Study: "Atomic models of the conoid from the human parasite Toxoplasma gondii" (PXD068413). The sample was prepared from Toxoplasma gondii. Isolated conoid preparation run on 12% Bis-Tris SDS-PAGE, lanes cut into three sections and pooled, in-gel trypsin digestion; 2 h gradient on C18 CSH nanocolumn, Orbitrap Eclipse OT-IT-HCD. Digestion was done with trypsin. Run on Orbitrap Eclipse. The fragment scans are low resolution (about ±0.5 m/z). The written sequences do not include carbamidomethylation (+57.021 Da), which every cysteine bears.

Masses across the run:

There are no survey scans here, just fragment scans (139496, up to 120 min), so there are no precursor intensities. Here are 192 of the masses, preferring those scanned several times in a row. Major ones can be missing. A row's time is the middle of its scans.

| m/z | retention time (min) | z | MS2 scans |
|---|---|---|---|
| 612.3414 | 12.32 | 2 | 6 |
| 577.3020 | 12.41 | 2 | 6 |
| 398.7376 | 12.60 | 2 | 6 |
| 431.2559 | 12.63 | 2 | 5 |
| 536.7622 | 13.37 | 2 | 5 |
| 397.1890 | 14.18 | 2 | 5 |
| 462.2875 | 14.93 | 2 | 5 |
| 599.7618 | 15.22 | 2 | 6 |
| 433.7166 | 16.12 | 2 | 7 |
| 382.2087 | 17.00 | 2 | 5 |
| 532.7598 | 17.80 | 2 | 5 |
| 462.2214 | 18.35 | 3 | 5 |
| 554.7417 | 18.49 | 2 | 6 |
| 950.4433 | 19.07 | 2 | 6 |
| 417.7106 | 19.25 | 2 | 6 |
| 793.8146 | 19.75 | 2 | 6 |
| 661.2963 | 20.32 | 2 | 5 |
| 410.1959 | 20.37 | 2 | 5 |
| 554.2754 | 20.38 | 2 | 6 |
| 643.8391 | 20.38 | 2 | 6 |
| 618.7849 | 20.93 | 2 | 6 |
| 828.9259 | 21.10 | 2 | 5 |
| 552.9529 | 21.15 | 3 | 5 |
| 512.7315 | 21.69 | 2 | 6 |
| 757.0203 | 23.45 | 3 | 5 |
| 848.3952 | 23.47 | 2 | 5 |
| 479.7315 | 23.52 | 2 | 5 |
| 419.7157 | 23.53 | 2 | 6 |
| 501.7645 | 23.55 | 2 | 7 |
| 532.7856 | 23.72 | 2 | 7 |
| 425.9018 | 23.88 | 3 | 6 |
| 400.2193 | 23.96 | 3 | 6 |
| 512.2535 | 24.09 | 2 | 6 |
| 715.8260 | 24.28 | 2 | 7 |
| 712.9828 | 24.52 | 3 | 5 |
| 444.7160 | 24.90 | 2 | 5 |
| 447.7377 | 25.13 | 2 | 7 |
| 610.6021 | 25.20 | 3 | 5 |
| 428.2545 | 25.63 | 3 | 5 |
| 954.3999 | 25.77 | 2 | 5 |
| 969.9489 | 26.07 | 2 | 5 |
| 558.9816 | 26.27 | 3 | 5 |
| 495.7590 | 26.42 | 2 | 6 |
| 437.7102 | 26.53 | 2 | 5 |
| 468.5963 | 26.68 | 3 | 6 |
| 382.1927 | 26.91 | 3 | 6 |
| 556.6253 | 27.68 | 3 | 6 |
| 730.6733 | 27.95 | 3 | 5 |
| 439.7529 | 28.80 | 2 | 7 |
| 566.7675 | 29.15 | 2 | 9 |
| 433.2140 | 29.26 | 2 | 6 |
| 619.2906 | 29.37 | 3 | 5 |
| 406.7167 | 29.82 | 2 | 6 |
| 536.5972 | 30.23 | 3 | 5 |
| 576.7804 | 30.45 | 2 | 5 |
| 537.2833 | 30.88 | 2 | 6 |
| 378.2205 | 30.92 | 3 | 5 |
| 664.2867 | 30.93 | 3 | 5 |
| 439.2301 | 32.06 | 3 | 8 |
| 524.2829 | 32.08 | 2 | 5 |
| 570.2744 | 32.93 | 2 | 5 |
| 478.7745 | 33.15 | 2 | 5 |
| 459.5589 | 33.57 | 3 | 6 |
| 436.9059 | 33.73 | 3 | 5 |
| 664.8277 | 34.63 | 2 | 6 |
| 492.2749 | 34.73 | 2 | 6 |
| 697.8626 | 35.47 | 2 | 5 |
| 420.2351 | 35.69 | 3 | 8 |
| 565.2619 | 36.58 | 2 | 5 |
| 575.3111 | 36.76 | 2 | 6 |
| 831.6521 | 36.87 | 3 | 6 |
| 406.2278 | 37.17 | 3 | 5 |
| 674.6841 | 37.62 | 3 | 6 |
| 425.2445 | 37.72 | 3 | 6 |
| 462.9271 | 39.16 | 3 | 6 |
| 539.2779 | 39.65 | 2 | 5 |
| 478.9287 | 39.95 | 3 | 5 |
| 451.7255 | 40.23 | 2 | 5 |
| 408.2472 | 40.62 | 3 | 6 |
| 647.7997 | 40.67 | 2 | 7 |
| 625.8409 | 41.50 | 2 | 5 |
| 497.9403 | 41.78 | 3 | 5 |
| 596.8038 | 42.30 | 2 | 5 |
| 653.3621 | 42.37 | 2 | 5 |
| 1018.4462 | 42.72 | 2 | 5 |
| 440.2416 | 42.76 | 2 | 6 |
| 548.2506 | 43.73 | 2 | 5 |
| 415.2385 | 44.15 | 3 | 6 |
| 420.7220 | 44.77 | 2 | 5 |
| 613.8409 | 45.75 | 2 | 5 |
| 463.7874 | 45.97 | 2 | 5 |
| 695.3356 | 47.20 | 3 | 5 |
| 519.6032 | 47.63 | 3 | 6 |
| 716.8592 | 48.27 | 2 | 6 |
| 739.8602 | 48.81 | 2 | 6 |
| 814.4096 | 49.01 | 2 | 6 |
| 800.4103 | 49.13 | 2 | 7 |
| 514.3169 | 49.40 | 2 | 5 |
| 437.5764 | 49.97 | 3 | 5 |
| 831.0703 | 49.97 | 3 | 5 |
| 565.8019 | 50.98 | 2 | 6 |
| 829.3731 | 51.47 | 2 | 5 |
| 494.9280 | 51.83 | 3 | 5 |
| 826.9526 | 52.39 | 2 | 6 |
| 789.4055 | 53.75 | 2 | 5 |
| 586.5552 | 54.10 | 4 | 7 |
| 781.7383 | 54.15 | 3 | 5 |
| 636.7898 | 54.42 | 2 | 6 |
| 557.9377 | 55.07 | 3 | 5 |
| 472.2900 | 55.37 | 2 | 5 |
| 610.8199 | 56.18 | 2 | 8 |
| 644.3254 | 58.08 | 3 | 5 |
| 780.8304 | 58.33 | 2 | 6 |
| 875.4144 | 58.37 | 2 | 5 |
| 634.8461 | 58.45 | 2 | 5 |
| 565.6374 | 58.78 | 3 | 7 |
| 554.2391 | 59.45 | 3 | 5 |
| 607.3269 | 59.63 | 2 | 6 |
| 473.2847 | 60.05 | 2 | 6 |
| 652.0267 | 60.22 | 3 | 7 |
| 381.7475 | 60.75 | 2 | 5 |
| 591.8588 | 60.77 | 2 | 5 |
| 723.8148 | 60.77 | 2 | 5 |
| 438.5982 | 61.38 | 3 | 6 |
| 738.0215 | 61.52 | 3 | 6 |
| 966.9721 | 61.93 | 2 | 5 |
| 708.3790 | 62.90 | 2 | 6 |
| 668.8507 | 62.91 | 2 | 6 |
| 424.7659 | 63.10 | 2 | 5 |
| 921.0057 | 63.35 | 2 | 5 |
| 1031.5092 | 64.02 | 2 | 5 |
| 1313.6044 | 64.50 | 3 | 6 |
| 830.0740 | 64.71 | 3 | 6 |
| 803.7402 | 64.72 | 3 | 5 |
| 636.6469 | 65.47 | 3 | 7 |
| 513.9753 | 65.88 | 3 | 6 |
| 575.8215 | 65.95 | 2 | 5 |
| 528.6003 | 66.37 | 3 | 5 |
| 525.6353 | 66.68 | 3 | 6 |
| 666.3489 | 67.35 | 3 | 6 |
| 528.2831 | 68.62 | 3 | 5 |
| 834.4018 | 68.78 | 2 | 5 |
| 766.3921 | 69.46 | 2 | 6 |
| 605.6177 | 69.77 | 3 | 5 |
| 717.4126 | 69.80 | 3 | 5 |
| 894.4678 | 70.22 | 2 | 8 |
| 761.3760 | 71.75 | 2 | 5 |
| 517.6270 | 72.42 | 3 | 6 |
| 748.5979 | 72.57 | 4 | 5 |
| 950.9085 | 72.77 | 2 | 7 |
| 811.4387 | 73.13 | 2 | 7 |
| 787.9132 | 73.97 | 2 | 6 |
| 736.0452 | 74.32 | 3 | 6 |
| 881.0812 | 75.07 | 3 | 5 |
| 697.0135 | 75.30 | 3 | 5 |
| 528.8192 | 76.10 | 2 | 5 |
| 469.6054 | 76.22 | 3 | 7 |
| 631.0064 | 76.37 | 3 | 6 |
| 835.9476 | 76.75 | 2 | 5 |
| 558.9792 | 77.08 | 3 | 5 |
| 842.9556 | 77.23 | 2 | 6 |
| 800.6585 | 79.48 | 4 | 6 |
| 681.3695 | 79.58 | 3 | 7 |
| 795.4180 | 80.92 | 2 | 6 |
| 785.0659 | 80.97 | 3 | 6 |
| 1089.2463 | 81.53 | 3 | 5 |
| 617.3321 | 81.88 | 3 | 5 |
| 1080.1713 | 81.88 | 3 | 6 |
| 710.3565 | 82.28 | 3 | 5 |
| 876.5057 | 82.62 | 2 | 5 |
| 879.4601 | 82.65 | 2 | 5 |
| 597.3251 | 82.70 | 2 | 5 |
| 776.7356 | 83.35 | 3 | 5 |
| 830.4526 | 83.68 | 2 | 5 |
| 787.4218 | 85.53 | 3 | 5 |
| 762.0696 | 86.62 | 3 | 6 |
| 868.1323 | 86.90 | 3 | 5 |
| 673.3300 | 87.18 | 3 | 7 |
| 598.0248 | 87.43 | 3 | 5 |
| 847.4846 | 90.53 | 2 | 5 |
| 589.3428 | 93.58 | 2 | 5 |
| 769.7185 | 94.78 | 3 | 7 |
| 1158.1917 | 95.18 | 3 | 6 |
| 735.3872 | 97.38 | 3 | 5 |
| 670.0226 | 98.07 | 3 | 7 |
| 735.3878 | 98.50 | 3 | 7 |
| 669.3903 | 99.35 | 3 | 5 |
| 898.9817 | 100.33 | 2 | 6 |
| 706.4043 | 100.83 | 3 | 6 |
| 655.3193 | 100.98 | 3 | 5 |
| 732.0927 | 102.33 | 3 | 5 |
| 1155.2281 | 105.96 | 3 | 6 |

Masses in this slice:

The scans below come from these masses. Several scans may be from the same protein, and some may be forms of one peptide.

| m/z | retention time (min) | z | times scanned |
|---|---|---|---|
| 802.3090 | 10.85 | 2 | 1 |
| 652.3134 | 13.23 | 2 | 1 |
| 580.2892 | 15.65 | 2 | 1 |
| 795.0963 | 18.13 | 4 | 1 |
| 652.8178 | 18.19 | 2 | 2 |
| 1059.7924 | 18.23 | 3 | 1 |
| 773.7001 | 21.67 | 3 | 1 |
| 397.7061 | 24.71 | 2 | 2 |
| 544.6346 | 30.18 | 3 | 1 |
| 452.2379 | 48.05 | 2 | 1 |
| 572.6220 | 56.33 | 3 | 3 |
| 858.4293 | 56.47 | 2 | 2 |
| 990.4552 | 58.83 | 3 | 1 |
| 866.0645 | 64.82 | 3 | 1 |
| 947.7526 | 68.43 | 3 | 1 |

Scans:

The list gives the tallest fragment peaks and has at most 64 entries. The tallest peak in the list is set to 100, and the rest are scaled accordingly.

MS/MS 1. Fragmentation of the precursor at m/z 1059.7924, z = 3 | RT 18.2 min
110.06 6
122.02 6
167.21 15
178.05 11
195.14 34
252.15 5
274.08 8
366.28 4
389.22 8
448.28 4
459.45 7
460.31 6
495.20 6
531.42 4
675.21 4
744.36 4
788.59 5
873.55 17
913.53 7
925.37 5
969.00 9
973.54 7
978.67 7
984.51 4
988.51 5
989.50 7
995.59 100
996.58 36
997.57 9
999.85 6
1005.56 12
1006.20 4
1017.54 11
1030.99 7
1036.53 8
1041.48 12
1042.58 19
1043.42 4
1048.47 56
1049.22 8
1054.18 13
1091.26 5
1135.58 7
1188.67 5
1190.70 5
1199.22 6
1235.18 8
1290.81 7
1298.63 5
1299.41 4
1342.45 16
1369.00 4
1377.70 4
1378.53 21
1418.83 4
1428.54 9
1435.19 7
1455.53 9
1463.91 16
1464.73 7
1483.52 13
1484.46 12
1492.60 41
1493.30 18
Peptide: GHGGDASQASEVNRDESYEAEDEREPSQK
Est. probability: 99%
Competing matches: none
Protein: Transmembrane protein (TGME49_225320, S8GF26)
Interpreted peaks: 459.45 y4; 744.36 y6; 873.55 y7; 988.51 y8; 1188.67 y10; 984.51 y16 2+; 1041.48 y17 2+; 1091.26 y18 2+; 1199.22 y20 2+; 1298.63 y22 2+; 1342.45 y23 2+; 1377.70 y24 2+; 1435.19 y25 2+; 1463.91 y26 2+; 1492.60 y27 2+; 195.14 b2; 252.15 b3; 495.20 b6; 995.59 b19 2+; 1030.99 b20 2+; 1455.53 y26-NH3 2+; 1483.52 y27-H2O 2+; 167.21 a2; 1054.18 parent-H2O 3+; 110.06 imm H

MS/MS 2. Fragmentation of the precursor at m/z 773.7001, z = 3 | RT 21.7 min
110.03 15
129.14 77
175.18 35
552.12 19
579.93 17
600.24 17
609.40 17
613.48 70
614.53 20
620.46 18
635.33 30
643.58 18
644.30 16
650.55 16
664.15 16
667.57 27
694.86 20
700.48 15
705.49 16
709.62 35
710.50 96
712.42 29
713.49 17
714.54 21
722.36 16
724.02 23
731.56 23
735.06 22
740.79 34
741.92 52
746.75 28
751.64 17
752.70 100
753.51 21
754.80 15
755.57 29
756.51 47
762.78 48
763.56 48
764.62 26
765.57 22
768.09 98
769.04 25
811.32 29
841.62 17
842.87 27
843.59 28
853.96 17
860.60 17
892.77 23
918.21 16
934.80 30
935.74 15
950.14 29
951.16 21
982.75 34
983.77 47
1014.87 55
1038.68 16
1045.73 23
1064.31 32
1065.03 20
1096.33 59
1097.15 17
Peptide: KYEDVCPTSHNM[+15.9949]EVPNVKR
Est. probability: 99%
Competing matches: none
Protein: Eukaryotic translation initiation factor 5A (TGME49_251810, A0A125YIS4)
Interpreted peaks: 175.18 y1; 613.48 y5; 712.42 y6; 841.62 y7; 552.12 y9 2+; 620.46 y10 2+; 664.15 y11 2+; 714.54 y12 2+; 762.78 y13 2+; 842.87 y14 2+; 892.77 y15 2+; 950.14 y16 2+; 1014.87 y17 2+; 1096.33 y18 2+; 635.33 b5; 609.40 b10 2+; 853.96 b14 2+; 768.09 parent-H2O 3+; 110.03 imm H; 614.53 y5 isotope; 713.49 y6 isotope

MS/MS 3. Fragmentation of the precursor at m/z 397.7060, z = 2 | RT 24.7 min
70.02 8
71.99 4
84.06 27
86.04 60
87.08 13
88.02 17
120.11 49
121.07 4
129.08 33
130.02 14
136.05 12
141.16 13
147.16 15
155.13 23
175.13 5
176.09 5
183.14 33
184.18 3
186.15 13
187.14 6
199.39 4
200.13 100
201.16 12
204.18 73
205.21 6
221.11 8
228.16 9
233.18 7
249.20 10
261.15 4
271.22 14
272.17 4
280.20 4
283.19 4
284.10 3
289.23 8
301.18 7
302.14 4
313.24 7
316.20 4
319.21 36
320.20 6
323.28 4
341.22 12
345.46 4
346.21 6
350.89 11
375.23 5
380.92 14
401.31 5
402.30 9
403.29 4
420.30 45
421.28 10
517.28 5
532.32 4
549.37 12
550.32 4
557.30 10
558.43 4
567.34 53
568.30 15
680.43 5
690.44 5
Peptide: NLFTDGK
Est. probability: 99%
Competing matches: none
Protein: Eukaryotic translation initiation factor 5A (TGME49_251810, A0A125YIS4)
Interpreted peaks: 147.16 y1; 204.18 y2; 319.21 y3; 420.30 y4; 567.34 y5; 680.43 y6; 228.16 b2; 375.23 b3; 129.08 y1-H2O; 186.15 y2-H2O; 301.18 y3-H2O; 200.13 a2; 86.04 imm L/I; 120.11 imm F; 421.28 y4 isotope; 568.30 y5 isotope

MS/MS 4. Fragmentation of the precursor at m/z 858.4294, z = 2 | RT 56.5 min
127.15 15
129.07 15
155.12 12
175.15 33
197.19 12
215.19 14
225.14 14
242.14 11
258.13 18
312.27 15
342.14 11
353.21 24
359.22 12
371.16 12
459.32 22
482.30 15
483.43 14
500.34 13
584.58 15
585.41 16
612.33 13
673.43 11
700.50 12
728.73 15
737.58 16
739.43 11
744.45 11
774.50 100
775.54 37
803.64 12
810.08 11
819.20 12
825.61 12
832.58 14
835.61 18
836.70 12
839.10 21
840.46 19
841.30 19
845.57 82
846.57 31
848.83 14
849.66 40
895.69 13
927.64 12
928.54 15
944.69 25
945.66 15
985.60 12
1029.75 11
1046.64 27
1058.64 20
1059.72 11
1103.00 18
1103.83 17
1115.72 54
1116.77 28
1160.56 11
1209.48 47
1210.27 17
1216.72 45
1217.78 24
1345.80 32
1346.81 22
Peptide: ELQETGNVAPFAFHR
Est. probability: 99%
Competing matches: none
Protein: Transmembrane protein (TGME49_225320, S8GF26)
Interpreted peaks: 175.15 y1; 312.27 y2; 459.32 y3; 774.50 y6; 845.57 y7; 944.69 y8; 1058.64 y9; 1115.72 y10; 1216.72 y11; 1345.80 y12; 673.43 y12 2+; 737.58 y13 2+; 371.16 b3; 500.34 b4; 225.14 b2-H2O; 353.21 b3-H2O; 482.30 b4-H2O; 215.19 a2; 744.45 a7; 849.66 parent-H2O 2+; 775.54 y6 isotope; 846.57 y7 isotope; 945.66 y8 isotope; 1059.72 y9 isotope; 1116.77 y10 isotope; 1217.78 y11 isotope; 1346.81 y12 isotope

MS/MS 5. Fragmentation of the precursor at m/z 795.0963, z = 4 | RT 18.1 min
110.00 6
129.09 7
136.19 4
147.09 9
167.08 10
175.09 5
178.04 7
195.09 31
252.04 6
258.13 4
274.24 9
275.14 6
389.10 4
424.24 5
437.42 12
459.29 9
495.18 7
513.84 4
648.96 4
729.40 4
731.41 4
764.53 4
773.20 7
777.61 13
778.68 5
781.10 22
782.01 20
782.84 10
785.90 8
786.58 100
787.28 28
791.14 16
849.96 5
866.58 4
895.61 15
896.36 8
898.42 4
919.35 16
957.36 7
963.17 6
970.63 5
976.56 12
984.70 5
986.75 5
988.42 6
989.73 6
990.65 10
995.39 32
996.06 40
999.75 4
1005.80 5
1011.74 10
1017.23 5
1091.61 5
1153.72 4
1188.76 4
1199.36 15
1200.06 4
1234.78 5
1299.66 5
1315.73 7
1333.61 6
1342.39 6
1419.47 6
Same neutral mass as scan 1, at another charge and at about the same time. Shared peaks include scan 1's b2, b3, b6, y4, y8, y16 2+, y20 2+ and y23 2+.
Peptide: GHGGDASQASEVNRDESYEAEDEREPSQK
Est. probability: 99%
Competing matches: none
Protein: Transmembrane protein (TGME49_225320, S8GF26)
Interpreted peaks: 147.09 y1; 459.29 y4; 437.42 y7 2+; 988.42 y8; 984.70 y16 2+; 1199.36 y20 2+; 1234.78 y21 2+; 1342.39 y23 2+; 195.09 b2; 252.04 b3; 424.24 b5; 495.18 b6; 781.10 b9; 258.13 y2-NH3; 1299.66 y11-H2O; 167.08 a2; 995.39 b19 2+ or y27 3+; 110.00 imm H; 136.19 imm Y

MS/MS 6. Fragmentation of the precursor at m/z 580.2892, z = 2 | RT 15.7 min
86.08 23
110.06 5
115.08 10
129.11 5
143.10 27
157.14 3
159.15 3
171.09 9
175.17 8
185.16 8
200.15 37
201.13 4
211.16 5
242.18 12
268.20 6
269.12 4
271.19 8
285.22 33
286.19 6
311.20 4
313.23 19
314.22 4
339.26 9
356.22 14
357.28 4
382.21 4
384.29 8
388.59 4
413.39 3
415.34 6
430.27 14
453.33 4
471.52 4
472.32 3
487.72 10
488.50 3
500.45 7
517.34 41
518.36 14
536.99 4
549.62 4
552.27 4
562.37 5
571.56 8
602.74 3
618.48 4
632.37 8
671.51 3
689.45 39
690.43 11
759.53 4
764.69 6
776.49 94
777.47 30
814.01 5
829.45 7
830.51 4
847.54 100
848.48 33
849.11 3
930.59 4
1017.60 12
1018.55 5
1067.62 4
Peptide: AAGLASGDSPASR
Est. probability: 99%
Competing matches: none
Protein: Transmembrane protein (TGME49_225320, S8GF26)
Interpreted peaks: 175.17 y1; 430.27 y4; 517.34 y5; 632.37 y6; 689.45 y7; 776.49 y8; 847.54 y9; 1017.60 y11; 143.10 b2; 200.15 b3; 313.23 b4; 384.29 b5; 157.14 y1-H2O; 829.45 y9-H2O; 453.33 b6-H2O; 115.08 a2; 285.22 a4; 356.22 a5; 86.08 imm L/I; 518.36 y5 isotope; 690.43 y7 isotope; 777.47 y8 isotope; 848.48 y9 isotope; 1018.55 y11 isotope

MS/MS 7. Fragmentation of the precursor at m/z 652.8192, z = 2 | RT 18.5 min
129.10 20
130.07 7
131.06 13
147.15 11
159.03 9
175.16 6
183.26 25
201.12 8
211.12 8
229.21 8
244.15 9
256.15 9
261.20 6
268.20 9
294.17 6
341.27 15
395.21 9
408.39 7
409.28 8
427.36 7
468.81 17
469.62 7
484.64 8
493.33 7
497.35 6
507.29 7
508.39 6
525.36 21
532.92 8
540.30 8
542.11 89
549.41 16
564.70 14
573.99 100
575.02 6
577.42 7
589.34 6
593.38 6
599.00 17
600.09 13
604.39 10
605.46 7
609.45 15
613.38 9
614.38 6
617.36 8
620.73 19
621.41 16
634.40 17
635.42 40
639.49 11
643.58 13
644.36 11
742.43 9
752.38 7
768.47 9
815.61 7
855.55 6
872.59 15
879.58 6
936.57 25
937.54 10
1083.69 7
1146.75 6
Peptide: SAPIGHEAFTM[+15.9949]K
Est. probability: 99%
Competing matches: none
Protein: Transmembrane protein (TGME49_225320, S8GF26)
Interpreted peaks: 147.15 y1; 294.17 y2; 395.21 y3; 542.11 y4; 613.38 y5; 742.43 y6; 879.58 y7; 936.57 y8; 468.81 y8 2+; 1146.75 y10; 573.99 y10 2+; 609.45 y11 2+; 159.03 b2; 256.15 b3; 129.10 y1-H2O; 408.39 b5-H2O; 409.28 b5-NH3; 131.06 a2; 341.27 a4; 525.36 y9 2+ or y4-NH3; 937.54 y8 isotope

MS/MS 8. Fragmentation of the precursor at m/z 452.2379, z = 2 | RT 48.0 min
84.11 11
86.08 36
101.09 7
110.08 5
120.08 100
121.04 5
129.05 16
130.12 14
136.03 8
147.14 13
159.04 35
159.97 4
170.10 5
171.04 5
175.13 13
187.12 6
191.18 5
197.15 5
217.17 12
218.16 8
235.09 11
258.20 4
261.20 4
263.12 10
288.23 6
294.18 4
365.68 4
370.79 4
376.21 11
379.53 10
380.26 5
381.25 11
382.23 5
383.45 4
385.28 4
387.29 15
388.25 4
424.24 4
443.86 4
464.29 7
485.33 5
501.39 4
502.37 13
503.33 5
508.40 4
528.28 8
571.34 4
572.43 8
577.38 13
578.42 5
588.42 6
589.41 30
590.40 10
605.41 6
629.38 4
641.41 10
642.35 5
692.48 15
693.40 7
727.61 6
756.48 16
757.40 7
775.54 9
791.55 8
Peptide: unidentified

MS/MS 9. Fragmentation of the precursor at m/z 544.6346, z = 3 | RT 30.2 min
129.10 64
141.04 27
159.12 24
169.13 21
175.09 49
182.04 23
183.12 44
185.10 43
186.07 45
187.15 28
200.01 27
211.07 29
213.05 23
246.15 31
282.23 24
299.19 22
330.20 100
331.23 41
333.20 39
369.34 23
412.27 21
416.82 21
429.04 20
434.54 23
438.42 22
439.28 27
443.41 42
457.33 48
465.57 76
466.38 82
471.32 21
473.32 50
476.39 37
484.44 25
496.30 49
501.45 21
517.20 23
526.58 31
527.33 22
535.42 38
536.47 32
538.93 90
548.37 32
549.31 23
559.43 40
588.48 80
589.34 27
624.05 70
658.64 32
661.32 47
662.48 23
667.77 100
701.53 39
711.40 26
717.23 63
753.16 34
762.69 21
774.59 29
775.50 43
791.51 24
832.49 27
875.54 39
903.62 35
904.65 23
Peptide: not identified

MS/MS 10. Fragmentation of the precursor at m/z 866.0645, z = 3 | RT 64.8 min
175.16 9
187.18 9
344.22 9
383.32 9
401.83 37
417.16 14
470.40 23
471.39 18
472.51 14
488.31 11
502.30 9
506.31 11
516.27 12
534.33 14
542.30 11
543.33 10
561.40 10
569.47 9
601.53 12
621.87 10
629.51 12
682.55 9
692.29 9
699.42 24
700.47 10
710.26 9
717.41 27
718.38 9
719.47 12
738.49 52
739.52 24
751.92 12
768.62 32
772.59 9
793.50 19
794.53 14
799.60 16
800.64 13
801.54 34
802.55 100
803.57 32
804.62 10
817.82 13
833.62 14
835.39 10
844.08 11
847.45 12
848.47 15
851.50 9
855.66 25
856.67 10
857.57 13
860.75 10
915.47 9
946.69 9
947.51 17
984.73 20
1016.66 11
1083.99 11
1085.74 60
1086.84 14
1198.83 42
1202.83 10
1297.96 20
Peptide: TGQSQSQPM[+15.9949]CSSVDATLPM[+15.9949]VNLGR
Est. probability: 90%
Competing matches: none
Protein: Transmembrane protein (TGME49_225320, S8GF26)
Interpreted peaks: 175.16 y1; 802.55 y7; 401.83 y7 2+; 915.47 y8; 1016.66 y9; 738.49 y14 2+; 502.30 b5; 717.41 b7; 946.69 b18 2+; 718.38 b7 isotope; 803.57 y7 isotope

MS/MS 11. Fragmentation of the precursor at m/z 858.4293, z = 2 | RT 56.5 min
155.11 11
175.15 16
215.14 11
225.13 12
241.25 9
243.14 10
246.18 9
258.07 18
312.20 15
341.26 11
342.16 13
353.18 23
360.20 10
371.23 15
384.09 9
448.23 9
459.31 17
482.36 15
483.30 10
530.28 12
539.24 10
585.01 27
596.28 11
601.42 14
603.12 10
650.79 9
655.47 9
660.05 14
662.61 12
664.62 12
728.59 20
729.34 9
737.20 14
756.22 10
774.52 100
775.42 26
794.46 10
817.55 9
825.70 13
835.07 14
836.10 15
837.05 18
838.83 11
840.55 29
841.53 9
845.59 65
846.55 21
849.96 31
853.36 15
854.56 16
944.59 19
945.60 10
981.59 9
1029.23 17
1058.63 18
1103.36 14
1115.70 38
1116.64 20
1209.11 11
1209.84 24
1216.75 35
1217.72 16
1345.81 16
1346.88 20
The same precursor as scan 4 and at about the same time. The peaks in common include that scan's y3, y6, y7, y8, y9, y10, y11 and y12.
Peptide: ELQETGNVAPFAFHR
Est. probability: 99%
Competing matches: none
Protein: Transmembrane protein (TGME49_225320, S8GF26)
Interpreted peaks: 175.15 y1; 312.20 y2; 459.31 y3; 530.28 y4; 774.52 y6; 845.59 y7; 944.59 y8; 1058.63 y9; 1115.70 y10; 1216.75 y11; 1345.81 y12; 243.14 b2; 371.23 b3; 601.42 b5; 225.13 b2-H2O; 353.18 b3-H2O; 482.36 b4-H2O; 854.56 b8-NH3; 215.14 a2; 775.42 y6 isotope; 846.55 y7 isotope; 945.60 y8 isotope; 1116.64 y10 isotope; 1217.72 y11 isotope

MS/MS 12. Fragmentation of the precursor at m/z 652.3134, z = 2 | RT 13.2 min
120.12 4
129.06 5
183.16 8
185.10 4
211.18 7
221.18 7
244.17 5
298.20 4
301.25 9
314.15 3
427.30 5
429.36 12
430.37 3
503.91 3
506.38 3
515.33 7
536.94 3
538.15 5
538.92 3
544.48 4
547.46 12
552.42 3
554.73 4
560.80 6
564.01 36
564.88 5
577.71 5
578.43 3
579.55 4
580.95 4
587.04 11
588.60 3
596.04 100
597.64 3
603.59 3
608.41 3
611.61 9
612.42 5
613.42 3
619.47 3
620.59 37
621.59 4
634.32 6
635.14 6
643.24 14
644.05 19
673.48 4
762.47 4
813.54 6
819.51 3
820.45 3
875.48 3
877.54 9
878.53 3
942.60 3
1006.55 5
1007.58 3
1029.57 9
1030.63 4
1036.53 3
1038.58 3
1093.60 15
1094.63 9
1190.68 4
Peptide: LPSEGM[+15.9949]EDKGPK
Est. probability: 99%
Competing matches: none
Protein: Transmembrane protein (TGME49_225320, S8GF26)
Interpreted peaks: 244.17 y2; 301.25 y3; 429.36 y4; 544.48 y5; 673.48 y6; 820.45 y7; 877.54 y8; 1006.55 y9; 503.91 y9 2+; 1093.60 y10; 547.46 y10 2+; 1190.68 y11; 596.04 y11 2+; 211.18 b2; 298.20 b3; 427.30 b4; 875.48 b8; 587.04 y11-H2O 2+; 183.16 a2; 643.24 parent-H2O 2+; 430.37 y4 isotope; 878.53 y8 isotope; 1007.58 y9 isotope; 1094.63 y10 isotope

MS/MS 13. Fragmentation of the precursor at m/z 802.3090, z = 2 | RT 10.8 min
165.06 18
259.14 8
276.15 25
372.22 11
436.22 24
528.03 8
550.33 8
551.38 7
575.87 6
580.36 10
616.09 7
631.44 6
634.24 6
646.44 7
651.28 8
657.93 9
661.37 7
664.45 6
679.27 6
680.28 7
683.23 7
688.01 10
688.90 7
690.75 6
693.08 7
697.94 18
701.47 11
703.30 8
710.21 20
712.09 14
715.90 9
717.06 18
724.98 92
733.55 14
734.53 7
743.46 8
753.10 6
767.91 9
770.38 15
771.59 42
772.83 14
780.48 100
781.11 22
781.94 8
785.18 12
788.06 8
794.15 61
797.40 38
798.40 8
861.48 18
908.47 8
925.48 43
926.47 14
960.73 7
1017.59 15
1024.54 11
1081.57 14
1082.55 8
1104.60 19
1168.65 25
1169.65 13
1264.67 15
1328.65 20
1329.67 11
Peptide: M[+15.9949]QCSGVQSCNM[+15.9949]NR
Est. probability: 99%
Competing matches: none
Protein: Transmembrane protein (TGME49_225320, S8GF26)
Interpreted peaks: 550.33 y4; 797.40 y6; 925.48 y7; 1024.54 y8; 1081.57 y9; 1168.65 y10; 1328.65 y11; 276.15 b2; 580.36 b5; 679.27 b6; 908.47 y7-NH3; 575.87 y10-H2O 2+; 259.14 b2-NH3; 661.37 b6-H2O; 436.22 b3 or y3; 798.40 y6 isotope; 926.47 y7 isotope; 1082.55 y9 isotope; 1169.65 y10 isotope; 1329.67 y11 isotope

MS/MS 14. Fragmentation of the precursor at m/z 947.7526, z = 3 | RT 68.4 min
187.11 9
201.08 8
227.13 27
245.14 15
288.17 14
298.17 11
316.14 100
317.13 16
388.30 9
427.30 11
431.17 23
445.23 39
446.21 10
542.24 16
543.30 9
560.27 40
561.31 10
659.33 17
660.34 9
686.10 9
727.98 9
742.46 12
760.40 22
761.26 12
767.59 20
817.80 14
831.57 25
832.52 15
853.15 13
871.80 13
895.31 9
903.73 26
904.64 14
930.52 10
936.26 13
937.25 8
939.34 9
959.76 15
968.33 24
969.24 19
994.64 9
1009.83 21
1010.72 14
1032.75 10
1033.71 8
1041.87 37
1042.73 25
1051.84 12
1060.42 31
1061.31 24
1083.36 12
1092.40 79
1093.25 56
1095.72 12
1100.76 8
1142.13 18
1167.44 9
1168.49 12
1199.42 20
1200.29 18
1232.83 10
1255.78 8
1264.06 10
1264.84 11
Peptide: [+42.0106]-SDAEDVTFETADAGASHTYPM[+15.9949]QAGAIK
Est. probability: 99%
Competing matches: none
Protein: Eukaryotic translation initiation factor 5A (TGME49_251810, A0A125YIS4)
Interpreted peaks: 388.30 y4; 831.57 y8; 994.64 y9; 1095.72 y10; 817.80 y16 2+; 853.15 y17 2+; 903.73 y18 2+; 968.33 y19 2+; 1041.87 y20 2+; 1092.40 y21 2+; 1199.42 y23 2+; 245.14 b2; 316.14 b3; 445.23 b4; 560.27 b5; 659.33 b6; 760.40 b7; 227.13 b2-H2O; 298.17 b3-H2O; 427.30 b4-H2O; 542.24 b5-H2O; 288.17 a3; 446.21 b4 isotope; 561.31 b5 isotope; 660.34 b6 isotope; 761.26 b7 isotope; 832.52 y8 isotope

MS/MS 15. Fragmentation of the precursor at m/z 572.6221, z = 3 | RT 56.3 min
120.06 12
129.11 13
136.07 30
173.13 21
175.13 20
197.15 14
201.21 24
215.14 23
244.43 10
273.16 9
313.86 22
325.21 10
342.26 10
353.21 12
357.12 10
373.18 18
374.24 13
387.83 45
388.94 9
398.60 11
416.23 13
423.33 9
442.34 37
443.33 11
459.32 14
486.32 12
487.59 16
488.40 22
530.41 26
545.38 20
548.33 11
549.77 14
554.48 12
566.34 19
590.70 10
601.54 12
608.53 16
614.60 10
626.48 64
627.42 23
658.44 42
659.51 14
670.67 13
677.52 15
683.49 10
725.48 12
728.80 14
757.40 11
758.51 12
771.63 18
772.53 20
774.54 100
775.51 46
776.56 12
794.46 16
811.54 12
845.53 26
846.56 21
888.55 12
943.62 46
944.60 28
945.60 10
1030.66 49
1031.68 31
Same neutral mass as scan 4, in a different charge state and at about the same time. The peaks in common include that scan's y1, y3, y6 and y7.
Peptide: ELQETGNVAPFAFHR
Est. probability: 99%
Competing matches: none
Protein: Transmembrane protein (TGME49_225320, S8GF26)
Interpreted peaks: 175.13 y1; 459.32 y3; 530.41 y4; 677.52 y5; 774.54 y6; 387.83 y6 2+; 845.53 y7; 423.33 y7 2+; 601.54 b5; 658.44 b6; 772.53 b7; 771.63 b14 2+; 442.34 y3-NH3; 120.06 imm F; 443.33 y3-NH3 isotope; 659.51 b6 isotope; 775.51 y6 isotope

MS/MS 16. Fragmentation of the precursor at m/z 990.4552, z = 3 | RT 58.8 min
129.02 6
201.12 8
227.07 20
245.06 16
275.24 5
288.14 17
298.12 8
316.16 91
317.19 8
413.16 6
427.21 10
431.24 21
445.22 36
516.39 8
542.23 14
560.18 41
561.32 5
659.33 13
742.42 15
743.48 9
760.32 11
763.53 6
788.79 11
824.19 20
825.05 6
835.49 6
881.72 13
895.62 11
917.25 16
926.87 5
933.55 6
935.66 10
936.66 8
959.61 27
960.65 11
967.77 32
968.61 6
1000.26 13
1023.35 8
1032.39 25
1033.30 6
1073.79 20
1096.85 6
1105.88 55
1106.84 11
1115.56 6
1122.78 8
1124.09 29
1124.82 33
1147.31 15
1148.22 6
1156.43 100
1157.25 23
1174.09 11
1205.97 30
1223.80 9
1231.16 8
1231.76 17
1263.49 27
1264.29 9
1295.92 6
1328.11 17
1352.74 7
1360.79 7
Against scan 14, the neutral mass is about 128.11 Da heavier. The peaks in common include scan 14's b2, b3, b4, b5, b6 and b7. Moved by the same mass, divided by the ion's charge: scan 14's y4 to 516.39 (y5 here), y8 to 959.61 (y9 here), y9 to 1122.78 (y10 here), y10 to 1223.80 (y11 here), y16 2+ to 881.72 (y17 2+ here).
Peptide: [+42.0106]-SDAEDVTFETADAGASHTYPM[+15.9949]QAGAIKK
Est. probability: 99%
Competing matches: none
Protein: Eukaryotic translation initiation factor 5A (TGME49_251810, A0A125YIS4)
Interpreted peaks: 275.24 y2; 516.39 y5; 959.61 y9; 1122.78 y10; 1223.80 y11; 1360.79 y12; 788.79 y15 2+; 824.19 y16 2+; 881.72 y17 2+; 917.25 y18 2+; 967.77 y19 2+; 1032.39 y20 2+; 1105.88 y21 2+; 1156.43 y22 2+; 1205.97 y23 2+; 1263.49 y24 2+; 1328.11 y25 2+; 245.06 b2; 316.16 b3; 445.22 b4; 560.18 b5; 659.33 b6; 760.32 b7; 1147.31 y22-H2O 2+; 227.07 b2-H2O; 298.12 b3-H2O; 427.21 b4-H2O; 542.23 b5-H2O; 742.42 b7-H2O; 288.14 a3; 561.32 b5 isotope; 743.48 b7-H2O isotope; 960.65 y9 isotope

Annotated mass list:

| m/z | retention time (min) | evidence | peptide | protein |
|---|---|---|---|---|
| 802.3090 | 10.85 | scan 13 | M[+15.9949]QCSGVQSCNM[+15.9949]NR | Transmembrane protein (S8GF26) |
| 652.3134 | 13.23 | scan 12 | LPSEGM[+15.9949]EDKGPK | Transmembrane protein (S8GF26) |
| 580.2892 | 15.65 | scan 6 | AAGLASGDSPASR | Transmembrane protein (S8GF26) |
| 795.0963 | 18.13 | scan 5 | GHGGDASQASEVNRDESYEAEDEREPSQK | Transmembrane protein (S8GF26) |
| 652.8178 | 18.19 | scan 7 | SAPIGHEAFTM[+15.9949]K | Transmembrane protein (S8GF26) |
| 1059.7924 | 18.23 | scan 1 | GHGGDASQASEVNRDESYEAEDEREPSQK | Transmembrane protein (S8GF26) |
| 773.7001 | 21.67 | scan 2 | KYEDVCPTSHNM[+15.9949]EVPNVKR | Eukaryotic translation initiation factor 5A (A0A125YIS4) |
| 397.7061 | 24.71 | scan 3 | NLFTDGK | Eukaryotic translation initiation factor 5A (A0A125YIS4) |
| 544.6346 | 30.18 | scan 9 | unknown | - |
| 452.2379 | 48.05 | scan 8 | unknown | - |
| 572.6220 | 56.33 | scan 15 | ELQETGNVAPFAFHR | Transmembrane protein (S8GF26) |
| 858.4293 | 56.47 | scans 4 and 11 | ELQETGNVAPFAFHR | Transmembrane protein (S8GF26) |
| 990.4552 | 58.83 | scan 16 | [+42.0106]-SDAEDVTFETADAGASHTYPM[+15.9949]QAGAIKK | Eukaryotic translation initiation factor 5A (A0A125YIS4) |
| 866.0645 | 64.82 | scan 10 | TGQSQSQPM[+15.9949]CSSVDATLPM[+15.9949]VNLGR | Transmembrane protein (S8GF26) |
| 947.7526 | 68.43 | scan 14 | [+42.0106]-SDAEDVTFETADAGASHTYPM[+15.9949]QAGAIK | Eukaryotic translation initiation factor 5A (A0A125YIS4) |

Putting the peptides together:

- Scans 1, 4, 5, 6, 7, 10, 11, 12, 13 and 15: 7 peptides of Transmembrane protein (TGME49_225320, S8GF26). These scans cover residues 101-129, 136-147, 264-278, 289-300, 320-343, 372-384 and 423-435 of its 504 residues.
- Scans 2, 3, 14 and 16: 4 peptides of Eukaryotic translation initiation factor 5A (TGME49_251810, A0A125YIS4). These scans cover residues 2-29, 70-88 and 134-140 of its 161 residues.